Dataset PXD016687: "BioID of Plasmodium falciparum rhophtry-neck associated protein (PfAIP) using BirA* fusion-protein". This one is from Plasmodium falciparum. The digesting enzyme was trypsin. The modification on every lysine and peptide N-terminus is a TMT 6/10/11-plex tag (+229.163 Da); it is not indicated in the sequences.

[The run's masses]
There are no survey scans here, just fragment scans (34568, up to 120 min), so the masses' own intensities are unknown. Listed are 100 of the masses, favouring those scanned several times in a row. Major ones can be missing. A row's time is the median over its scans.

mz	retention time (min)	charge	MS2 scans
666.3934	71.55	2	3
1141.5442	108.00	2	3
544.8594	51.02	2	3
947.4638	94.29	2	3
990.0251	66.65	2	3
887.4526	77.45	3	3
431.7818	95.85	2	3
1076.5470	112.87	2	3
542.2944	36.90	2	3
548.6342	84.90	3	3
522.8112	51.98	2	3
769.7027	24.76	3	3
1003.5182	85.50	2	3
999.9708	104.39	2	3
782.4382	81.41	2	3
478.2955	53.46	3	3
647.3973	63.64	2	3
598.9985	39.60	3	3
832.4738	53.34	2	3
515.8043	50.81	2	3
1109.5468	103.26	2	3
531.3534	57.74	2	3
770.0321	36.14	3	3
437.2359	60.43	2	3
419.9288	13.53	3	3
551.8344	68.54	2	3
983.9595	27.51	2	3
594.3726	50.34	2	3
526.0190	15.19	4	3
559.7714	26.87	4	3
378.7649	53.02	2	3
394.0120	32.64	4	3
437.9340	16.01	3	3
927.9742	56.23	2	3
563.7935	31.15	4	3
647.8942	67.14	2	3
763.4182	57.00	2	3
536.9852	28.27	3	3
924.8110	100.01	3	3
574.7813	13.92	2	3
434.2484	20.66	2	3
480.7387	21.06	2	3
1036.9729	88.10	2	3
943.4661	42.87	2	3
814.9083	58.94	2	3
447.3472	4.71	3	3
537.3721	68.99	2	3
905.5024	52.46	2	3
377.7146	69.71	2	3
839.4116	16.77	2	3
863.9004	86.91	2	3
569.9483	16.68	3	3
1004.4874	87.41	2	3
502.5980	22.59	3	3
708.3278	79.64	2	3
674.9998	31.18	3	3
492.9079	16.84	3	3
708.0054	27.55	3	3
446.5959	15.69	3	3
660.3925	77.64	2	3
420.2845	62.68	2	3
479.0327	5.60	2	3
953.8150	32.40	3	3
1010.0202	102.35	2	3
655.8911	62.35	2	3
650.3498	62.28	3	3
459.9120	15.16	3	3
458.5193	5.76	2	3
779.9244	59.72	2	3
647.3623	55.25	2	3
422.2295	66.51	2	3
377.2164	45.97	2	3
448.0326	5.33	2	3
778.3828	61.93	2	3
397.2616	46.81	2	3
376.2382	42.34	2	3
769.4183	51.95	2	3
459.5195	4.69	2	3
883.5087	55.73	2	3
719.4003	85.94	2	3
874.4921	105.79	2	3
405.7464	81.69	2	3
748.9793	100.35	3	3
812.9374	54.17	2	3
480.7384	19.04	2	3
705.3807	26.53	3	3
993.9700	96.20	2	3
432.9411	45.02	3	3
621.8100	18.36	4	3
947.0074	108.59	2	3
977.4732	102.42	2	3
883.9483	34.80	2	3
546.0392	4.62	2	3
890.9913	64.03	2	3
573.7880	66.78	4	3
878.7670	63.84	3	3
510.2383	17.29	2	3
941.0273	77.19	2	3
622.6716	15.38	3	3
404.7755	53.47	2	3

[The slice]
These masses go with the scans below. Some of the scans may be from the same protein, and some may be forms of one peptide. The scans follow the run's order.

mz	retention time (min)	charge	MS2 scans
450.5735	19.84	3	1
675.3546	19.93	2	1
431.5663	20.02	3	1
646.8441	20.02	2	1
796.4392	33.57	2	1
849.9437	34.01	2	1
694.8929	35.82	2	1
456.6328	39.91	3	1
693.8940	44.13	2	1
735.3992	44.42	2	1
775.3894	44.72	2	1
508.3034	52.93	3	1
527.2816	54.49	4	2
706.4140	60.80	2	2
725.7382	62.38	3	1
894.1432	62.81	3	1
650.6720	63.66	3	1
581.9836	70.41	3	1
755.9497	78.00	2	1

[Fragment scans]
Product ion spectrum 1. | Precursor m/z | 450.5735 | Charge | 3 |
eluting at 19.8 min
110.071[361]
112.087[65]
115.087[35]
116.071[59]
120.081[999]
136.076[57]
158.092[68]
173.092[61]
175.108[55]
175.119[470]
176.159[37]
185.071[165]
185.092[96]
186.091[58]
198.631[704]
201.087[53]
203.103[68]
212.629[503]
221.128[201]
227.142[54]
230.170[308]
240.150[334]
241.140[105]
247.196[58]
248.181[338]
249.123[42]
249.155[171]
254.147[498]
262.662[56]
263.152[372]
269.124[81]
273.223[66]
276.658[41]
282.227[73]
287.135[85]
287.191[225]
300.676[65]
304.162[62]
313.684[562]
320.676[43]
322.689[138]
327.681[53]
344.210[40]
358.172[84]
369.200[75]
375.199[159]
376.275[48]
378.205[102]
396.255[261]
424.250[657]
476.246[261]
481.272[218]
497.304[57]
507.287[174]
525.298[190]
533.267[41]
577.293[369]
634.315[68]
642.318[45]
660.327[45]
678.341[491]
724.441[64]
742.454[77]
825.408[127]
What each peak is: y1 = 175.119, y2 = 304.162, y3 = 375.199, y4 = 476.246, y5 = 577.293, y6 = 678.341, y7 = 825.408, b1 = 287.191, b2 = 424.250, b2^2 = 212.629, b3 = 525.298, b3^2 = 263.152, y1-NH3 = 158.092, y2-NH3 = 287.135, y3-NH3 = 358.172, y6-H2O = 660.327, b3-H2O = 507.287, b3-H2O^2 = 254.147, b4-H2O^2 = 327.681, b5-H2O^2 = 378.205, a2 = 396.255, a3 = 497.304, int. TA = 173.092, int. TT-CO = 175.108, int. TT-H2O = 185.092, int. AE = 201.087, int. TT = 203.103, int. TF-CO = 221.128, int. TF = 249.123, imm H = 110.071, imm R-NH3 = 112.087, imm F = 120.081, intact tag = 230.170
Best hit: GHTFTTTAER
Confidence: secure

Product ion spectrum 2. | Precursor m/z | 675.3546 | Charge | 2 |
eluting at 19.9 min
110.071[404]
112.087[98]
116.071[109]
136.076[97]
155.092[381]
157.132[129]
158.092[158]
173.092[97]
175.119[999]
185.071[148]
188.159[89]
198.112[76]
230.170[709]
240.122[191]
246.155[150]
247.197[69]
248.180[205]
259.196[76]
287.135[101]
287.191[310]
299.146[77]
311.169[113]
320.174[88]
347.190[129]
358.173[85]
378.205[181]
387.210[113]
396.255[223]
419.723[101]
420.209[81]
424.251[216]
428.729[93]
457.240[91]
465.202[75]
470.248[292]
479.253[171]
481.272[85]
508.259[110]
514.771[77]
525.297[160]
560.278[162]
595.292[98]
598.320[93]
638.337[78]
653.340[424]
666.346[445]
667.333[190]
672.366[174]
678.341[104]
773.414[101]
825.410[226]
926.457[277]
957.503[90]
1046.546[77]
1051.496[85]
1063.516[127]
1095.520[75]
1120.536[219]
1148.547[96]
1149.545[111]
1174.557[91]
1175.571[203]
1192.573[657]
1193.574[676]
Same neutral mass as scan 1, at another charge and at about the same time. The peaks in common include scan 1's b1, b2, b3, y1, y6 and y7.
What each peak is: y1 = 175.119, y6 = 678.341, y7 = 825.410, y8 = 926.457, y9 = 1063.516, b1 = 287.191, b2 = 424.251, b3 = 525.297, b4 = 672.366, b5 = 773.414, b5^2 = 387.210, b8 = 1046.546, y1-NH3 = 158.092, y2-NH3 = 287.135, y3-NH3 = 358.173, b5-H2O^2 = 378.205, b6-H2O^2 = 428.729, b7-H2O = 957.503, b7-H2O^2 = 479.253, b8-H2O^2 = 514.771, a1 = 259.196, a2 = 396.255, parent-H2O^2 = 666.346, int. TA = 173.092, imm H = 110.071, imm R-NH3 = 112.087, intact tag = 230.170
Best hit: GHTFTTTAER
Confidence: secure

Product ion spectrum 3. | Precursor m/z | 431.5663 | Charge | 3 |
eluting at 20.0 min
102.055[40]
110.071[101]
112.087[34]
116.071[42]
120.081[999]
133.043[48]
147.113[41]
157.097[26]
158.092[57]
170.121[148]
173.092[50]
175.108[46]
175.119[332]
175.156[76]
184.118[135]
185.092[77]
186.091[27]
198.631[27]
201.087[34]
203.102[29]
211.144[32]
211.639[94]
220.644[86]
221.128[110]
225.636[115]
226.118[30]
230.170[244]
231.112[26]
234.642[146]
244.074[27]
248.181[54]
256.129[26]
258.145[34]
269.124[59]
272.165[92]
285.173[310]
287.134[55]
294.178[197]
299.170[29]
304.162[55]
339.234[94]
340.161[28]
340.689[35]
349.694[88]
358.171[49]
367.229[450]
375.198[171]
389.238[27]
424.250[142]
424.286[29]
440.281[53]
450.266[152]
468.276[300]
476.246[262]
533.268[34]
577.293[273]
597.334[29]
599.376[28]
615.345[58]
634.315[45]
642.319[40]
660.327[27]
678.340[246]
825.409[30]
Relative to scan 2, the neutral mass is about 57.02 Da lighter. The peaks in common include that scan's y1, y6 and y7. Shifted by that mass: that scan's b2 to 367.229 (b1 here), b3 to 468.276 (b2 here), b4 to 615.345 (b3 here).
What each peak is: y1 = 175.119, y2 = 304.162, y3 = 375.198, y4 = 476.246, y5 = 577.293, y6 = 678.340, y7 = 825.409, b1 = 367.229, b1^2 = 184.118, b2 = 468.276, b2^2 = 234.642, b3 = 615.345, y1-NH3 = 158.092, y2-NH3 = 287.134, y3-NH3 = 358.171, y6-H2O = 660.327, b2-H2O = 450.266, b2-H2O^2 = 225.636, b3-H2O = 597.334, b3-H2O^2 = 299.170, b4-H2O^2 = 349.694, a1 = 339.234, a2 = 440.281, int. TA = 173.092, int. TT-CO = 175.108, int. TT-H2O = 185.092, int. AE = 201.087, int. TT = 203.102, imm E = 102.055, imm H = 110.071, imm R-NH3 = 112.087, imm F = 120.081, intact tag = 230.170
Best hit: HTFTTTAER
Confidence: secure

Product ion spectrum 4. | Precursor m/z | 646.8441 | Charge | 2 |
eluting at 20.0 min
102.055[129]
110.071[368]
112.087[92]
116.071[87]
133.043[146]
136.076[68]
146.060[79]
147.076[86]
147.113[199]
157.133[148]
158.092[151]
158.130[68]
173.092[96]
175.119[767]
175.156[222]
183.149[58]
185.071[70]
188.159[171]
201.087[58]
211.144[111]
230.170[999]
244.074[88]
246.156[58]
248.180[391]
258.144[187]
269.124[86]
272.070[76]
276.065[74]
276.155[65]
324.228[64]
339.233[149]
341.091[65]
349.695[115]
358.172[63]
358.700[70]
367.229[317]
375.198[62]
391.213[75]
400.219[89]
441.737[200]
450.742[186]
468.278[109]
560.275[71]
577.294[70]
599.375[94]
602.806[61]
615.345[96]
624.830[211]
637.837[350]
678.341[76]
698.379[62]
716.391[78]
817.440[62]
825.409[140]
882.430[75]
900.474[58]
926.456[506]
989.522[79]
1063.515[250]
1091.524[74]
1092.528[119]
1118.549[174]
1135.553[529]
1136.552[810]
The same neutral mass as scan 3, in a different charge state and at about the same time. Shared peaks include that scan's b1, b2, b3, y1, y3, y5, y6 and y7.
What each peak is: y1 = 175.119, y3 = 375.198, y5 = 577.294, y6 = 678.341, y7 = 825.409, y8 = 926.456, b1 = 367.229, b2 = 468.278, b3 = 615.345, b4 = 716.391, b4^2 = 358.700, b5 = 817.440, b7 = 989.522, y1-NH3 = 158.092, y3-NH3 = 358.172, b4-H2O = 698.379, b4-H2O^2 = 349.695, b5-H2O^2 = 400.219, b6-H2O = 900.474, b6-H2O^2 = 450.742, a1 = 339.233, parent-H2O^2 = 637.837, imm E = 102.055, imm H = 110.071, imm R-NH3 = 112.087, intact tag = 230.170
Best hit: HTFTTTAER
Confidence: secure

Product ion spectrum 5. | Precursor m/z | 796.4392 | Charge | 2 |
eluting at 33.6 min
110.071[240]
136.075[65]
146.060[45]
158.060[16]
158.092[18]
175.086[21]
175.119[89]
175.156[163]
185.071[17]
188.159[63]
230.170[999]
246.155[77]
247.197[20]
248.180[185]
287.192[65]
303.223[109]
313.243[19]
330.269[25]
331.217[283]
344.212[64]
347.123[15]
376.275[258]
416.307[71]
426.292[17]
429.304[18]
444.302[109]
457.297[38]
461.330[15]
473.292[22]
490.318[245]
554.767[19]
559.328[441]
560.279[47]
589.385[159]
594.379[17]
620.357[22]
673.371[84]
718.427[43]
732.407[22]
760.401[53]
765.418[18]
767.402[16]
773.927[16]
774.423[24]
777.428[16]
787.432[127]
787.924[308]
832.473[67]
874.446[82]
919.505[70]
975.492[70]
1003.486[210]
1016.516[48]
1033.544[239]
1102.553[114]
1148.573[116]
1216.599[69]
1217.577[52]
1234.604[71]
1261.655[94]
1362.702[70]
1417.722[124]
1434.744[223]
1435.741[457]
What each peak is: y1 = 376.275, y2 = 490.318, y3 = 589.385, y4 = 718.427, y5 = 832.473, y6 = 919.505, y7 = 1033.544, y8 = 1148.573, y9 = 1261.655, b1 = 331.217, b2 = 444.302, b3 = 559.328, b4 = 673.371, b5 = 760.401, b6 = 874.446, b7 = 1003.486, b8 = 1102.553, b9 = 1216.599, y2-NH3 = 473.292, y7-NH3 = 1016.516, b2-H2O = 426.292, a1 = 303.223, a2 = 416.307, a5 = 732.407, a7 = 975.492, parent-H2O^2 = 787.432, parent-NH3^2 = 787.924, intact tag = 230.170
Best hit: TIDNSNEVNK
Confidence: secure

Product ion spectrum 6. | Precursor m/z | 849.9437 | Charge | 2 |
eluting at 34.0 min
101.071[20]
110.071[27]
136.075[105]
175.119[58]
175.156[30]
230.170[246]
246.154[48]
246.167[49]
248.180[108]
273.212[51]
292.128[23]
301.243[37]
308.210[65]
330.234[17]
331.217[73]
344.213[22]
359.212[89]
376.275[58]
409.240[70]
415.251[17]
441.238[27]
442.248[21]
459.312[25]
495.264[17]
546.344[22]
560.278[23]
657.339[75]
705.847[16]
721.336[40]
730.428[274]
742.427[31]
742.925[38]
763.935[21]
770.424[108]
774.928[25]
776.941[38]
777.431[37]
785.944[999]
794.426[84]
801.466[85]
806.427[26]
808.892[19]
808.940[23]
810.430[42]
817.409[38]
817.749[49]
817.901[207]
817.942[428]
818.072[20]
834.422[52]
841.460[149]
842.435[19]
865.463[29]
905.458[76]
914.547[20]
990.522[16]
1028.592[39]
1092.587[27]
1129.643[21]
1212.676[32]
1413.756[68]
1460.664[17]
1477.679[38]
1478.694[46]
What each peak is: y1 = 376.275, y5 = 794.426, y6 = 865.463, y8 = 1092.587, b1 = 359.212, b4 = 721.336, b5 = 834.422, b6 = 905.458, y2-CH4SO = 459.312, y3-CH4SO = 546.344, y5-CH4SO = 730.428, y6-CH4SO = 801.466, y7-CH4SO = 914.547, y8-CH4SO = 1028.592, y9-CH4SO = 1129.643, b2-CH4SO = 442.248, b4-CH4SO = 657.339, b5-CH4SO = 770.424, b6-CH4SO = 841.460, a1 = 331.217, a5 = 806.427, parent-CH4SO^2 = 817.942, intact tag = 230.170
Best hit: EM[Oxidation]TNLAPSSM[Oxidation]K
Confidence: probable

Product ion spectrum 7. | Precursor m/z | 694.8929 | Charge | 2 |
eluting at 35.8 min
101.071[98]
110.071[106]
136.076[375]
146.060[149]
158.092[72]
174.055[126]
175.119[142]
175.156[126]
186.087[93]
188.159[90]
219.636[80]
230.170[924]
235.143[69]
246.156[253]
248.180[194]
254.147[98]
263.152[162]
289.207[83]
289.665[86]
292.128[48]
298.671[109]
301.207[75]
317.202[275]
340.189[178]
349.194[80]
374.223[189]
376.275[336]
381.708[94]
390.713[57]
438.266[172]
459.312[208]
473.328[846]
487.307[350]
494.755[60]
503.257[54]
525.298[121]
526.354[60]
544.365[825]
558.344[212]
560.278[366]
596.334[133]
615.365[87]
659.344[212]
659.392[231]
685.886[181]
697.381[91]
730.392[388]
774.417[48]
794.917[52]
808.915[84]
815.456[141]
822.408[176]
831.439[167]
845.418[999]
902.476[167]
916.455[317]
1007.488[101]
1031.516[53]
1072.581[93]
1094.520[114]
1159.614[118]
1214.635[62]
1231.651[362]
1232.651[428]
What each peak is: y1 = 376.275, y2 = 473.328, y3 = 544.365, y4 = 659.392, y5 = 774.417, y6 = 831.439, y7 = 902.476, y9 = 1072.581, b1 = 317.202, b2 = 374.223, b3 = 487.307, b4 = 558.344, b5 = 615.365, b6 = 730.392, b7 = 845.418, b8 = 916.455, y3-H2O = 526.354, a1 = 289.207, a3 = 459.312, parent-H2O^2 = 685.886, intact tag = 230.170
Best hit: SGLAGDDAPK
Confidence: secure

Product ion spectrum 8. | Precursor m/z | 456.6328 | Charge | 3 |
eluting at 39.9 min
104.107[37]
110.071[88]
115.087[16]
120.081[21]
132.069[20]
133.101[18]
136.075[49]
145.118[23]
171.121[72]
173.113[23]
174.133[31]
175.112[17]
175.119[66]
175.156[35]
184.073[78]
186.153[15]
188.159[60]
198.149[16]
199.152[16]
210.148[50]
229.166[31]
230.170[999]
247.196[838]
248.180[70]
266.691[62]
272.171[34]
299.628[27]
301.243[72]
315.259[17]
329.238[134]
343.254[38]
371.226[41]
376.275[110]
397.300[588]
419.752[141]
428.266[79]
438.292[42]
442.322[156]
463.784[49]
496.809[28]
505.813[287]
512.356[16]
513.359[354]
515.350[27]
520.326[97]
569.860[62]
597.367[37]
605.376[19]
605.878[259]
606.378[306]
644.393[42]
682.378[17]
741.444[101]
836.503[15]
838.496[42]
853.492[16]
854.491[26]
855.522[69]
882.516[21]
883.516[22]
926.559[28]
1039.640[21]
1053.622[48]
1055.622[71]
What each peak is: y1 = 376.275, y2^2 = 266.691, y5 = 855.522, y5^2 = 428.266, y6 = 926.559, y6^2 = 463.784, y7 = 1039.640, y7^2 = 520.326, b1 = 329.238, b2 = 442.322, b3 = 513.359, b6 = 836.503, b7^2 = 496.809, y2-NH3 = 515.350, y3-NH3 = 644.393, y4-NH3 = 741.444, y4-NH3^2 = 371.226, y5-NH3 = 838.496, y5-NH3^2 = 419.752, a1 = 301.243, intact tag = 230.170
Best hit: VIAPPERK
Confidence: probable

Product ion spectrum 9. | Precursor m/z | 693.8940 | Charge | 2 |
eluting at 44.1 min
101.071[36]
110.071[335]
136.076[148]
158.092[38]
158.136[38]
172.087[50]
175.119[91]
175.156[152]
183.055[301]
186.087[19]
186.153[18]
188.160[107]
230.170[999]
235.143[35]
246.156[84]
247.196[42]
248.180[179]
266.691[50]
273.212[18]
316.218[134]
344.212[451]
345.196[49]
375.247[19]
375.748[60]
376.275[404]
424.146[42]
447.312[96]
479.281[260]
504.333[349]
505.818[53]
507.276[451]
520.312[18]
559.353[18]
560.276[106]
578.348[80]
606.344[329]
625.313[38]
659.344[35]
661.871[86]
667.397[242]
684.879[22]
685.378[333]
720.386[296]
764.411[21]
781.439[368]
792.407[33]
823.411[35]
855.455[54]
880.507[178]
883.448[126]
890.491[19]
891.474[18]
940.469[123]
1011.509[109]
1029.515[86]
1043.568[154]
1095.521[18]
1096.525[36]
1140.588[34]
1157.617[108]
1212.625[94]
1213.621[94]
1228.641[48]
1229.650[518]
What each peak is: y1 = 376.275, y2 = 447.312, y3 = 504.333, y4 = 667.397, y5 = 781.439, y6 = 880.507, y7 = 1043.568, b1 = 344.212, b2 = 507.276, b3 = 606.344, b4 = 720.386, b5 = 883.448, b6 = 940.469, b7 = 1011.509, y5-NH3 = 764.411, a1 = 316.218, a2 = 479.281, a3 = 578.348, a5 = 855.455, parent-NH3^2 = 685.378, imm Y = 136.076, intact tag = 230.170
Best hit: NYVNYGAK
Confidence: secure

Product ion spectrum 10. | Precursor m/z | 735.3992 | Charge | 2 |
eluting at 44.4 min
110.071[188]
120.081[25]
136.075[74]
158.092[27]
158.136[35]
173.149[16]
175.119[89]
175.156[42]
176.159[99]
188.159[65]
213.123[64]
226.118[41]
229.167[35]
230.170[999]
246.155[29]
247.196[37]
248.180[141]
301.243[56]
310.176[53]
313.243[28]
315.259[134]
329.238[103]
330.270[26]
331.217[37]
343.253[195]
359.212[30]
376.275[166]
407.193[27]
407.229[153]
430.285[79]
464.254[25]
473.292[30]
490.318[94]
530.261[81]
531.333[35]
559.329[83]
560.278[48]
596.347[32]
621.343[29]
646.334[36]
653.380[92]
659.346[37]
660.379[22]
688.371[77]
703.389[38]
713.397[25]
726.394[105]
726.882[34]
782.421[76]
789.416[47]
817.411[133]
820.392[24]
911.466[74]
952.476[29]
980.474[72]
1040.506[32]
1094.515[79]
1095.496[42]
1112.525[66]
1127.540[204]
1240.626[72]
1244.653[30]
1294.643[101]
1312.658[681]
What each peak is: y1 = 376.275, y2 = 490.318, y3 = 653.380, y4 = 782.421, y5 = 911.466, y6 = 1040.506, y7 = 1127.540, b1 = 343.253, b2 = 430.285, b3 = 559.329, b4 = 688.371, b5 = 817.411, b6 = 980.474, b7 = 1094.515, y2-NH3 = 473.292, a1 = 315.259, a3 = 531.333, a4 = 660.379, a5 = 789.416, a6 = 952.476, parent-H2O^2 = 726.394, parent-NH3^2 = 726.882, imm Y = 136.075, intact tag = 230.170
Best hit: LSEEEYNK
Confidence: secure

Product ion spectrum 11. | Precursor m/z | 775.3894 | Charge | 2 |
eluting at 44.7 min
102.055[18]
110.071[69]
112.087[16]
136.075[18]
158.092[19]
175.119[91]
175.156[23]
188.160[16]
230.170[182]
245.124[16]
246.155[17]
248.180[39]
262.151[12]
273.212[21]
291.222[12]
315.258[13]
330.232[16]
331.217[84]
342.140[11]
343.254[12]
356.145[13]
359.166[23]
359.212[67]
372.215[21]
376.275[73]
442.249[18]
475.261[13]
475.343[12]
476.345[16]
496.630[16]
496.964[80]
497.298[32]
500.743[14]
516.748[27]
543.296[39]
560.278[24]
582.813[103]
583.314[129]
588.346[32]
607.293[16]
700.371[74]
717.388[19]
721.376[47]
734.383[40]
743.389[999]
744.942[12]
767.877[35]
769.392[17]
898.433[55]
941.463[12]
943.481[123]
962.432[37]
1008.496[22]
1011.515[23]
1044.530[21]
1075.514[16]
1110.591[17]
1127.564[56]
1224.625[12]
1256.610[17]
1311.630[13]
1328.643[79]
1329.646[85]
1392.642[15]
What each peak is: y1 = 175.119, y2 = 262.151, y4 = 475.261, y5 = 588.346, y6 = 717.388, y8 = 943.481, y9 = 1044.530, b1 = 359.212, b3 = 607.293, b6 = 962.432, b7 = 1075.514, y1-NH3 = 158.092, y2-NH3 = 245.124, y3-NH3 = 359.166, y10-CH4SO = 1127.564, b2-CH4SO = 442.249, b3-CH4SO = 543.296, b5-CH4SO = 769.392, b6-CH4SO = 898.433, b7-CH4SO = 1011.515, b8-CH4SO = 1110.591, b9-CH4SO = 1224.625, a1 = 331.217, parent-CH4SO^2 = 743.389, int. PEE = 356.145, imm E = 102.055, imm R-NH3 = 112.087, intact tag = 230.170
Best hit: EM[Oxidation]TPEEIVNSR
Confidence: secure

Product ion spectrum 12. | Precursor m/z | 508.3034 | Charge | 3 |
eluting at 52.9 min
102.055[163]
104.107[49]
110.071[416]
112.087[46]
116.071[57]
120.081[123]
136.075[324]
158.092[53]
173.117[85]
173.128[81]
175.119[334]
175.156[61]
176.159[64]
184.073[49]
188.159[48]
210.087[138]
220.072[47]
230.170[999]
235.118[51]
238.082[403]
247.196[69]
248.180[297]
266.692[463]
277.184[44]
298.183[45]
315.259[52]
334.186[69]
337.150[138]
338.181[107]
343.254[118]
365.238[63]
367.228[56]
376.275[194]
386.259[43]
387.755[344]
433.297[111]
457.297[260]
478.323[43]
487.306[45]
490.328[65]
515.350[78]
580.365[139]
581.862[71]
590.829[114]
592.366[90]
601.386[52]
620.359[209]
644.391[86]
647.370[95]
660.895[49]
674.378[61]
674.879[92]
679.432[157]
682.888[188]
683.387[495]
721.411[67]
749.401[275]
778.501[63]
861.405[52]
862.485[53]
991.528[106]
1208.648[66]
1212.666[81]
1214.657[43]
What each peak is: y1 = 175.119, y2^2 = 266.692, y4^2 = 387.755, y7^2 = 590.829, b1 = 343.254, b2 = 457.297, b3 = 620.359, b4 = 749.401, b5 = 862.485, b6 = 991.528, y1-NH3 = 158.092, y2-NH3 = 515.350, y3-NH3 = 644.391, a1 = 315.259, a3 = 592.366, a4 = 721.411, imm E = 102.055, imm R-NH3 = 112.087, imm Y = 136.075, intact tag = 230.170
Best hit: LNYEIEKR
Confidence: probable

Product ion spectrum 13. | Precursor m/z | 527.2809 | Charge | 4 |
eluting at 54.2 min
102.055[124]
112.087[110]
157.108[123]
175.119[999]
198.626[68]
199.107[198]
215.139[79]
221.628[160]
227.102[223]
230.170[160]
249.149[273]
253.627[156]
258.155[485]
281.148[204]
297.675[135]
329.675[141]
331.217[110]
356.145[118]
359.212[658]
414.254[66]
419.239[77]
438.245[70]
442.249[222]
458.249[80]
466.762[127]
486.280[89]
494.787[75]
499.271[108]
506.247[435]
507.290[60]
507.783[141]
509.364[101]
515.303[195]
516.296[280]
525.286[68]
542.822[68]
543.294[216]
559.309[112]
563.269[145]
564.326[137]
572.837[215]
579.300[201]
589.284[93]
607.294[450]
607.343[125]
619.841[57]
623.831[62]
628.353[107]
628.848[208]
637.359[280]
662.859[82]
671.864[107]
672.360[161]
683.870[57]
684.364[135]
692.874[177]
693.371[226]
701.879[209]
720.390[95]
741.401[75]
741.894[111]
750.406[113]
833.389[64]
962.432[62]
Compared with scan 11, this peptide measures about 556.33 Da heavier. The peaks in common include scan 11's b1, b3, b6 and y1.
What each peak is: y1 = 175.119, y2 = 331.217, y7^2 = 466.762, y8^2 = 516.296, y9^2 = 572.837, y10^2 = 637.359, y11^2 = 701.879, y12^2 = 750.406, b1 = 359.212, b2 = 506.247, b3 = 607.294, b5 = 833.389, b6 = 962.432, y1-H2O = 157.108, y7-NH3^2 = 458.249, y8-H2O^2 = 507.290, y8-NH3^2 = 507.783, y9-NH3^2 = 564.326, y10-H2O^2 = 628.353, y10-NH3^2 = 628.848, y11-H2O^2 = 692.874, y11-NH3^2 = 693.371, y12-H2O^2 = 741.401, y12-NH3^2 = 741.894, b2-CH4SO = 442.249, b3-CH4SO = 543.294, b3-H2O = 589.284, a3 = 579.300, int. TP = 199.107, int. PE = 227.102, int. PEE = 356.145, imm E = 102.055, imm R-NH3 = 112.087, intact tag = 230.170
Best hit: EM[Oxidation]TPEEIVNSRPFRR
Confidence: secure

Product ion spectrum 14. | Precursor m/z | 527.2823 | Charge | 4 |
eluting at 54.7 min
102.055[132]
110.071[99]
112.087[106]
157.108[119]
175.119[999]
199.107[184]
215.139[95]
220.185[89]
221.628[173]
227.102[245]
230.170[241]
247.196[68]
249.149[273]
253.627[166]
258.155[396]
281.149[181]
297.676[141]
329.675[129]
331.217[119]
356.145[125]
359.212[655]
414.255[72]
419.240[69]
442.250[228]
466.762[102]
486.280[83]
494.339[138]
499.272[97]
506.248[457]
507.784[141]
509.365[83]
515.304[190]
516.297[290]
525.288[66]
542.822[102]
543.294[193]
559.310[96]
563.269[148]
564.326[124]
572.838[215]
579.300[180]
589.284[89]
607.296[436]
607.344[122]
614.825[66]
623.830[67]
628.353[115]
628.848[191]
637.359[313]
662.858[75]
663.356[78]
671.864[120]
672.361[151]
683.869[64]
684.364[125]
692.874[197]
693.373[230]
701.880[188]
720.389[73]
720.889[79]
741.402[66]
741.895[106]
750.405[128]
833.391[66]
The same precursor as scan 13. Recurring here: that scan's y1, y2, y7^2, y8^2, y9^2, y10^2, y11^2 and y12^2.
What each peak is: y1 = 175.119, y2 = 331.217, y7^2 = 466.762, y8^2 = 516.297, y9^2 = 572.838, y10^2 = 637.359, y11^2 = 701.880, y12^2 = 750.405, b1 = 359.212, b2 = 506.248, b3 = 607.296, b5 = 833.391, y1-H2O = 157.108, y8-NH3^2 = 507.784, y9-NH3^2 = 564.326, y10-H2O^2 = 628.353, y10-NH3^2 = 628.848, y11-H2O^2 = 692.874, y11-NH3^2 = 693.373, y12-H2O^2 = 741.402, y12-NH3^2 = 741.895, b2-CH4SO = 442.250, b3-CH4SO = 543.294, b3-H2O = 589.284, a3 = 579.300, int. TP = 199.107, int. PE = 227.102, int. PEE = 356.145, imm E = 102.055, imm R-NH3 = 112.087, intact tag = 230.170
Best hit: EM[Oxidation]TPEEIVNSRPFRR
Confidence: secure

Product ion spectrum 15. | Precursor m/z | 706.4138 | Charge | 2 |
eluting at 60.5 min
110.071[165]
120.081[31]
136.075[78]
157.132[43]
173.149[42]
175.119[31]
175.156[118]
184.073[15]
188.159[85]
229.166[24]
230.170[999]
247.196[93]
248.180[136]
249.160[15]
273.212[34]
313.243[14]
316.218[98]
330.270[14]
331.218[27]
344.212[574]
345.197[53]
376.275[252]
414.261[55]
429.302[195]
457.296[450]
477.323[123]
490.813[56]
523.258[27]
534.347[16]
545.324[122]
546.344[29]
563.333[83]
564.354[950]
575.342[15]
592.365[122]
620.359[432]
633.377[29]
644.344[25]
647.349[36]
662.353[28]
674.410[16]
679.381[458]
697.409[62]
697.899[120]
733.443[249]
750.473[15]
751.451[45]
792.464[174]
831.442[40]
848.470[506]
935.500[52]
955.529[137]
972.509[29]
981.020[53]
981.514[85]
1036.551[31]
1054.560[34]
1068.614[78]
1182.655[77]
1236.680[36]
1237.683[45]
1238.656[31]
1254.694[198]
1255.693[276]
What each peak is: y1 = 376.275, y2 = 477.323, y3 = 564.354, y4 = 679.381, y5 = 792.464, y6 = 955.529, y7 = 1068.614, b1 = 344.212, b2 = 457.296, b3 = 620.359, b4 = 733.443, b5 = 848.470, b6 = 935.500, b7 = 1036.551, y3-H2O = 546.344, y4-NH3 = 662.353, b5-NH3 = 831.442, a1 = 316.218, a2 = 429.302, a3 = 592.365, parent-H2O^2 = 697.409, parent-NH3^2 = 697.899, imm Y = 136.075, intact tag = 230.170
Best hit: NLYLN[Deamidated]STK
Confidence: secure

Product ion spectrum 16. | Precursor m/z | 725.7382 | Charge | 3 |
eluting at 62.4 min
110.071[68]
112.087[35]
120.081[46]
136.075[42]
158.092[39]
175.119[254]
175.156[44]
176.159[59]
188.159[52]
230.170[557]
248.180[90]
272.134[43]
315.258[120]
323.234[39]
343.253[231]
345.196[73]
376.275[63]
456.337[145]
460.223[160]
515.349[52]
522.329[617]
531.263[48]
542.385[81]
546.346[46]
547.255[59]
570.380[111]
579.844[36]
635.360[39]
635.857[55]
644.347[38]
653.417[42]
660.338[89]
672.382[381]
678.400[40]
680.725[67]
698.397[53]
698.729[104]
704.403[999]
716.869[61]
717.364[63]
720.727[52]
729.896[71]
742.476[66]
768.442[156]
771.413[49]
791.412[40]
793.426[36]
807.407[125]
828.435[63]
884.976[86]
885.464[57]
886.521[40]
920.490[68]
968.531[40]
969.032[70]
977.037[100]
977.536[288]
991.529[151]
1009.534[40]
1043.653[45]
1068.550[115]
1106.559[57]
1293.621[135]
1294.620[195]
What each peak is: y1 = 175.119, y3^2 = 323.234, y7 = 1043.653, y7^2 = 522.329, y8^2 = 579.844, y10^2 = 672.382, y11^2 = 729.896, b1 = 343.253, b2 = 456.337, b3 = 570.380, y1-NH3 = 158.092, y2-NH3 = 515.349, y4-NH3 = 742.476, y9-NH3^2 = 635.360, b4-CH4SO = 653.417, b5-CH4SO = 768.442, b8-CH4SO = 1068.550, a1 = 315.258, a3 = 542.385, parent-CH4SO^3 = 704.403, imm R-NH3 = 112.087, intact tag = 230.170, y9-NH3^2 isotope = 635.857
Best hit: LLNM[Oxidation]N[Deamidated]GQDGNINIKR
Confidence: probable

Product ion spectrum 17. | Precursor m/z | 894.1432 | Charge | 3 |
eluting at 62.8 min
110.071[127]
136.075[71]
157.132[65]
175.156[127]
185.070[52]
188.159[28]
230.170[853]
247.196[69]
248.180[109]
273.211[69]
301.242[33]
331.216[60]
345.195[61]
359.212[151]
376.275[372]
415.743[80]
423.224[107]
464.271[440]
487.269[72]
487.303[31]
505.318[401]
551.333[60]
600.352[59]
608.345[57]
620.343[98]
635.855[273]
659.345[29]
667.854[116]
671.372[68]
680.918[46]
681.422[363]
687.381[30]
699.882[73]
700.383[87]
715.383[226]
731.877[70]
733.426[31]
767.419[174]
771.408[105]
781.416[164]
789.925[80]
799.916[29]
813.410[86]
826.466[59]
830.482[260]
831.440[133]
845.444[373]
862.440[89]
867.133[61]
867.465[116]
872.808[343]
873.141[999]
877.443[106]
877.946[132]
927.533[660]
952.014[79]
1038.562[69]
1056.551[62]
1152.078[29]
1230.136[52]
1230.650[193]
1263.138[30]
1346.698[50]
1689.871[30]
What each peak is: y1 = 376.275, y2 = 505.318, y3 = 620.343, y4 = 733.426, y5 = 830.482, y5^2 = 415.743, y6 = 927.533, y6^2 = 464.271, y10 = 1346.698, b1 = 359.212, b2 = 487.269, b3 = 600.352, b4 = 715.383, b7^2 = 667.854, b9^2 = 731.877, b10^2 = 813.410, b11^2 = 877.443, y2-H2O = 487.303, y7-NH3 = 1038.562, b7-NH3^2 = 659.345, b11-CH4SO = 1689.871, a1 = 331.216, a4 = 687.381, parent-CH4SO^3 = 872.808, int. PPLD = 423.224, imm Y = 136.075, intact tag = 230.170, parent-CH4SO^3 isotope = 873.141, b11^2 isotope = 877.946
Best hit: EQLDM[Oxidation]KDAGYQPPLDEK
Confidence: secure

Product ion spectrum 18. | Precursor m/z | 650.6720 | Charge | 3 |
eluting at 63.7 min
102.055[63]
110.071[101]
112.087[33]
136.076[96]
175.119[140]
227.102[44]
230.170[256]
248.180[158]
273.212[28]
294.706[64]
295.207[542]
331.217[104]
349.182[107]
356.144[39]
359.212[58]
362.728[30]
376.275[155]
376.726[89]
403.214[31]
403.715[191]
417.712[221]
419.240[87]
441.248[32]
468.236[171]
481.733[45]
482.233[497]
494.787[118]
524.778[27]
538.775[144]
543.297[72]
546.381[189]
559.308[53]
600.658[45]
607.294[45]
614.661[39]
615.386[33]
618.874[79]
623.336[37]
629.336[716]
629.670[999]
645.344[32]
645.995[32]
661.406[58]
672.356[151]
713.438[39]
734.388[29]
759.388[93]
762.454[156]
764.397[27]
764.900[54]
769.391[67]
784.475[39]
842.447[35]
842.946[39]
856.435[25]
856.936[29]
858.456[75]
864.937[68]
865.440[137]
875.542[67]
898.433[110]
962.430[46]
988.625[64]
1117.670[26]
Compared with scan 13, the neutral mass is about 156.10 Da lighter. Recurring here: that scan's b1, b3, b6 and y1. Moved by the same mass, divided by the ion's charge: scan 13's y9^2 to 494.787 (y8^2 here), y10^2 to 559.308 (y9^2 here), y12^2 to 672.356 (y11^2 here).
What each peak is: y1 = 175.119, y3 = 419.240, y8^2 = 494.787, y9^2 = 559.308, y11^2 = 672.356, b1 = 359.212, b3 = 607.294, b6 = 962.430, y5-NH3 = 645.344, y6-NH3 = 759.388, y7-NH3 = 858.456, b3-CH4SO = 543.297, b5-CH4SO = 769.391, b6-CH4SO = 898.433, a1 = 331.217, parent-CH4SO^3 = 629.336, imm E = 102.055, imm R-NH3 = 112.087, intact tag = 230.170, parent-CH4SO^3 isotope = 629.670
Best hit: EM[Oxidation]TPEEIVNSRPFR
Confidence: probable

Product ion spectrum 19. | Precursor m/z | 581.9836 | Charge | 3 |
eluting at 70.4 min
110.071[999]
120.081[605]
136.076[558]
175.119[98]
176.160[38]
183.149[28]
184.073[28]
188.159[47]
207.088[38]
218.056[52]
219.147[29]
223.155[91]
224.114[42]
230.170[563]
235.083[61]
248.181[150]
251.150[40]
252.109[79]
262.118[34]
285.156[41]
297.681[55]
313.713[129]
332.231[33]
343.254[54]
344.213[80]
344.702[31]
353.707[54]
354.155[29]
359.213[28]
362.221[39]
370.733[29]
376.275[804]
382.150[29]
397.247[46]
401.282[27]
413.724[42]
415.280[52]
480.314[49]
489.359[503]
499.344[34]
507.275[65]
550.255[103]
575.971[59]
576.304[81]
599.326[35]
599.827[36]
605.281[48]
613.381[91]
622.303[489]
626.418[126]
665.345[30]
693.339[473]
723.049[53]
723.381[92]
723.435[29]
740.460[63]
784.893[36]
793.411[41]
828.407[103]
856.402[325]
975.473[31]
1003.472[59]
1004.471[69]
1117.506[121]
What each peak is: y1 = 376.275, y2 = 489.359, y3 = 626.418, y3^2 = 313.713, y4 = 740.460, y4^2 = 370.733, b1 = 344.213, b2 = 507.275, b3 = 622.303, b4 = 693.339, b5 = 856.402, b6 = 1003.472, b7 = 1117.506, y4-NH3 = 723.435, y4-NH3^2 = 362.221, b3-NH3 = 605.281, a4 = 665.345, a5 = 828.407, a6 = 975.473, parent-NH3^3 = 575.971, int. HI-CO = 223.155, int. NH-CO = 224.114, int. HI = 251.150, int. NH = 252.109, int. FN = 262.118, imm H = 110.071, imm F = 120.081, imm Y = 136.076, intact tag = 230.170, parent-NH3^3 isotope = 576.304, b6 isotope = 1004.471
Best hit: NYDAYFNHIK picked at isotope +1
Confidence: secure

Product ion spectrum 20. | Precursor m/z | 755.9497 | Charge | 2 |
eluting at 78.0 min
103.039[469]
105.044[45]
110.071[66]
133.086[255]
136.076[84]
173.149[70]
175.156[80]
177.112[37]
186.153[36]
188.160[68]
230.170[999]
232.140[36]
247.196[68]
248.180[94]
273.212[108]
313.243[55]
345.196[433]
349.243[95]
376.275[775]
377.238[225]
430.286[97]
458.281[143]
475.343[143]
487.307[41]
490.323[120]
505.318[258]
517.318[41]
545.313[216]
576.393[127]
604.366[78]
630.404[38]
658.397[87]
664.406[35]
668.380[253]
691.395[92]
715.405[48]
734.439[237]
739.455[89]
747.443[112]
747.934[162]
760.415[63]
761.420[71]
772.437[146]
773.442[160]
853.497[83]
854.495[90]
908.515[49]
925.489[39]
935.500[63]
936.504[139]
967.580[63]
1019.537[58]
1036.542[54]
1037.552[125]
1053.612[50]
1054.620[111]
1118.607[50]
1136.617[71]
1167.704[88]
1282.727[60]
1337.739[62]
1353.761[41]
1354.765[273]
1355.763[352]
What each peak is: y1 = 376.275, y2 = 475.343, y3 = 576.393, y4 = 739.455, y5 = 853.497, y7 = 1053.612, b1 = 345.196, b2 = 458.281, b3 = 545.313, b4 = 658.397, b5 = 772.437, b6 = 935.500, b7 = 1036.542, a2 = 430.286, a3 = 517.318, a4 = 630.404, imm Y = 136.076, intact tag = 230.170, y5 isotope = 854.495
Best hit: DLSLNYTVK
Confidence: secure

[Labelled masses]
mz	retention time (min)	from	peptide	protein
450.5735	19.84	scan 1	GHTFTTTAER	ACT2
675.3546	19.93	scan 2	GHTFTTTAER	ACT2
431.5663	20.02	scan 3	HTFTTTAER	ACT2
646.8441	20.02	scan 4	HTFTTTAER	ACT2
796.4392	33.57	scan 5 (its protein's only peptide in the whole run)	TIDNSNEVNK	Uncharacterized protein (Q8IL16) (rests on one peptide)
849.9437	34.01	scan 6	EM[Oxidation]TNLAPSSM[Oxidation]K	ACT2
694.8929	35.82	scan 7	SGLAGDDAPK	ACT2
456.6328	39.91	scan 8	VIAPPERK	ACT2
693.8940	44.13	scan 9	NYVNYGAK	ALBA1
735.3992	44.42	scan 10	LSEEEYNK	Uncharacterized protein (C6KT90)
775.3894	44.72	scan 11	EM[Oxidation]TPEEIVNSR	ALBA1
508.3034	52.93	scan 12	LNYEIEKR	N-alpha-acetyltransferase 15, NatA auxiliary subunit, putative (Q8I4Y9)
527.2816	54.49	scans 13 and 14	EM[Oxidation]TPEEIVNSRPFRR	ALBA1
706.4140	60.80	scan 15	NLYLN[Deamidated]STK	Exportin-T (A0A5K1K8Q1)
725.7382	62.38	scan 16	LLNM[Oxidation]N[Deamidated]GQDGNINIKR	Uncharacterized protein (C6KT90)
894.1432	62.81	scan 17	EQLDM[Oxidation]KDAGYQPPLDEK	ALBA1
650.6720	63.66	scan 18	EM[Oxidation]TPEEIVNSRPFR	ALBA1
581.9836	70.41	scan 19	NYDAYFNHIK picked at isotope +1	Uncharacterized protein (C6KT90)
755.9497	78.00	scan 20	DLSLNYTVK	Exportin-T (A0A5K1K8Q1)

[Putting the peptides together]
- Scans 1, 2, 3, 4, 6, 7 and 8: 5 peptides of Actin-2 (ACT2, Q8ILW9). These scans cover residues 19-28, 197-206, 317-327 and 330-337 of its 376 residues.
- Scans 9, 11, 13, 14, 17 and 18: 5 peptides of DNA/RNA-binding protein ALBA1 (ALBA1, Q8IAX8). These scans cover residues 23-30, 107-123 and 127-141 of its 248 residues.
- Scans 10, 16 and 19: 3 peptides of Uncharacterized protein (PF3D7_0625400, C6KT90). These scans cover residues 77-84, 128-142 and 175-184 of its 412 residues.
- Scans 15 and 20: 2 peptides of Exportin-T (PF3D7_1315900, A0A5K1K8Q1). These scans cover residues 823-830 and 906-914 of its 1232 residues.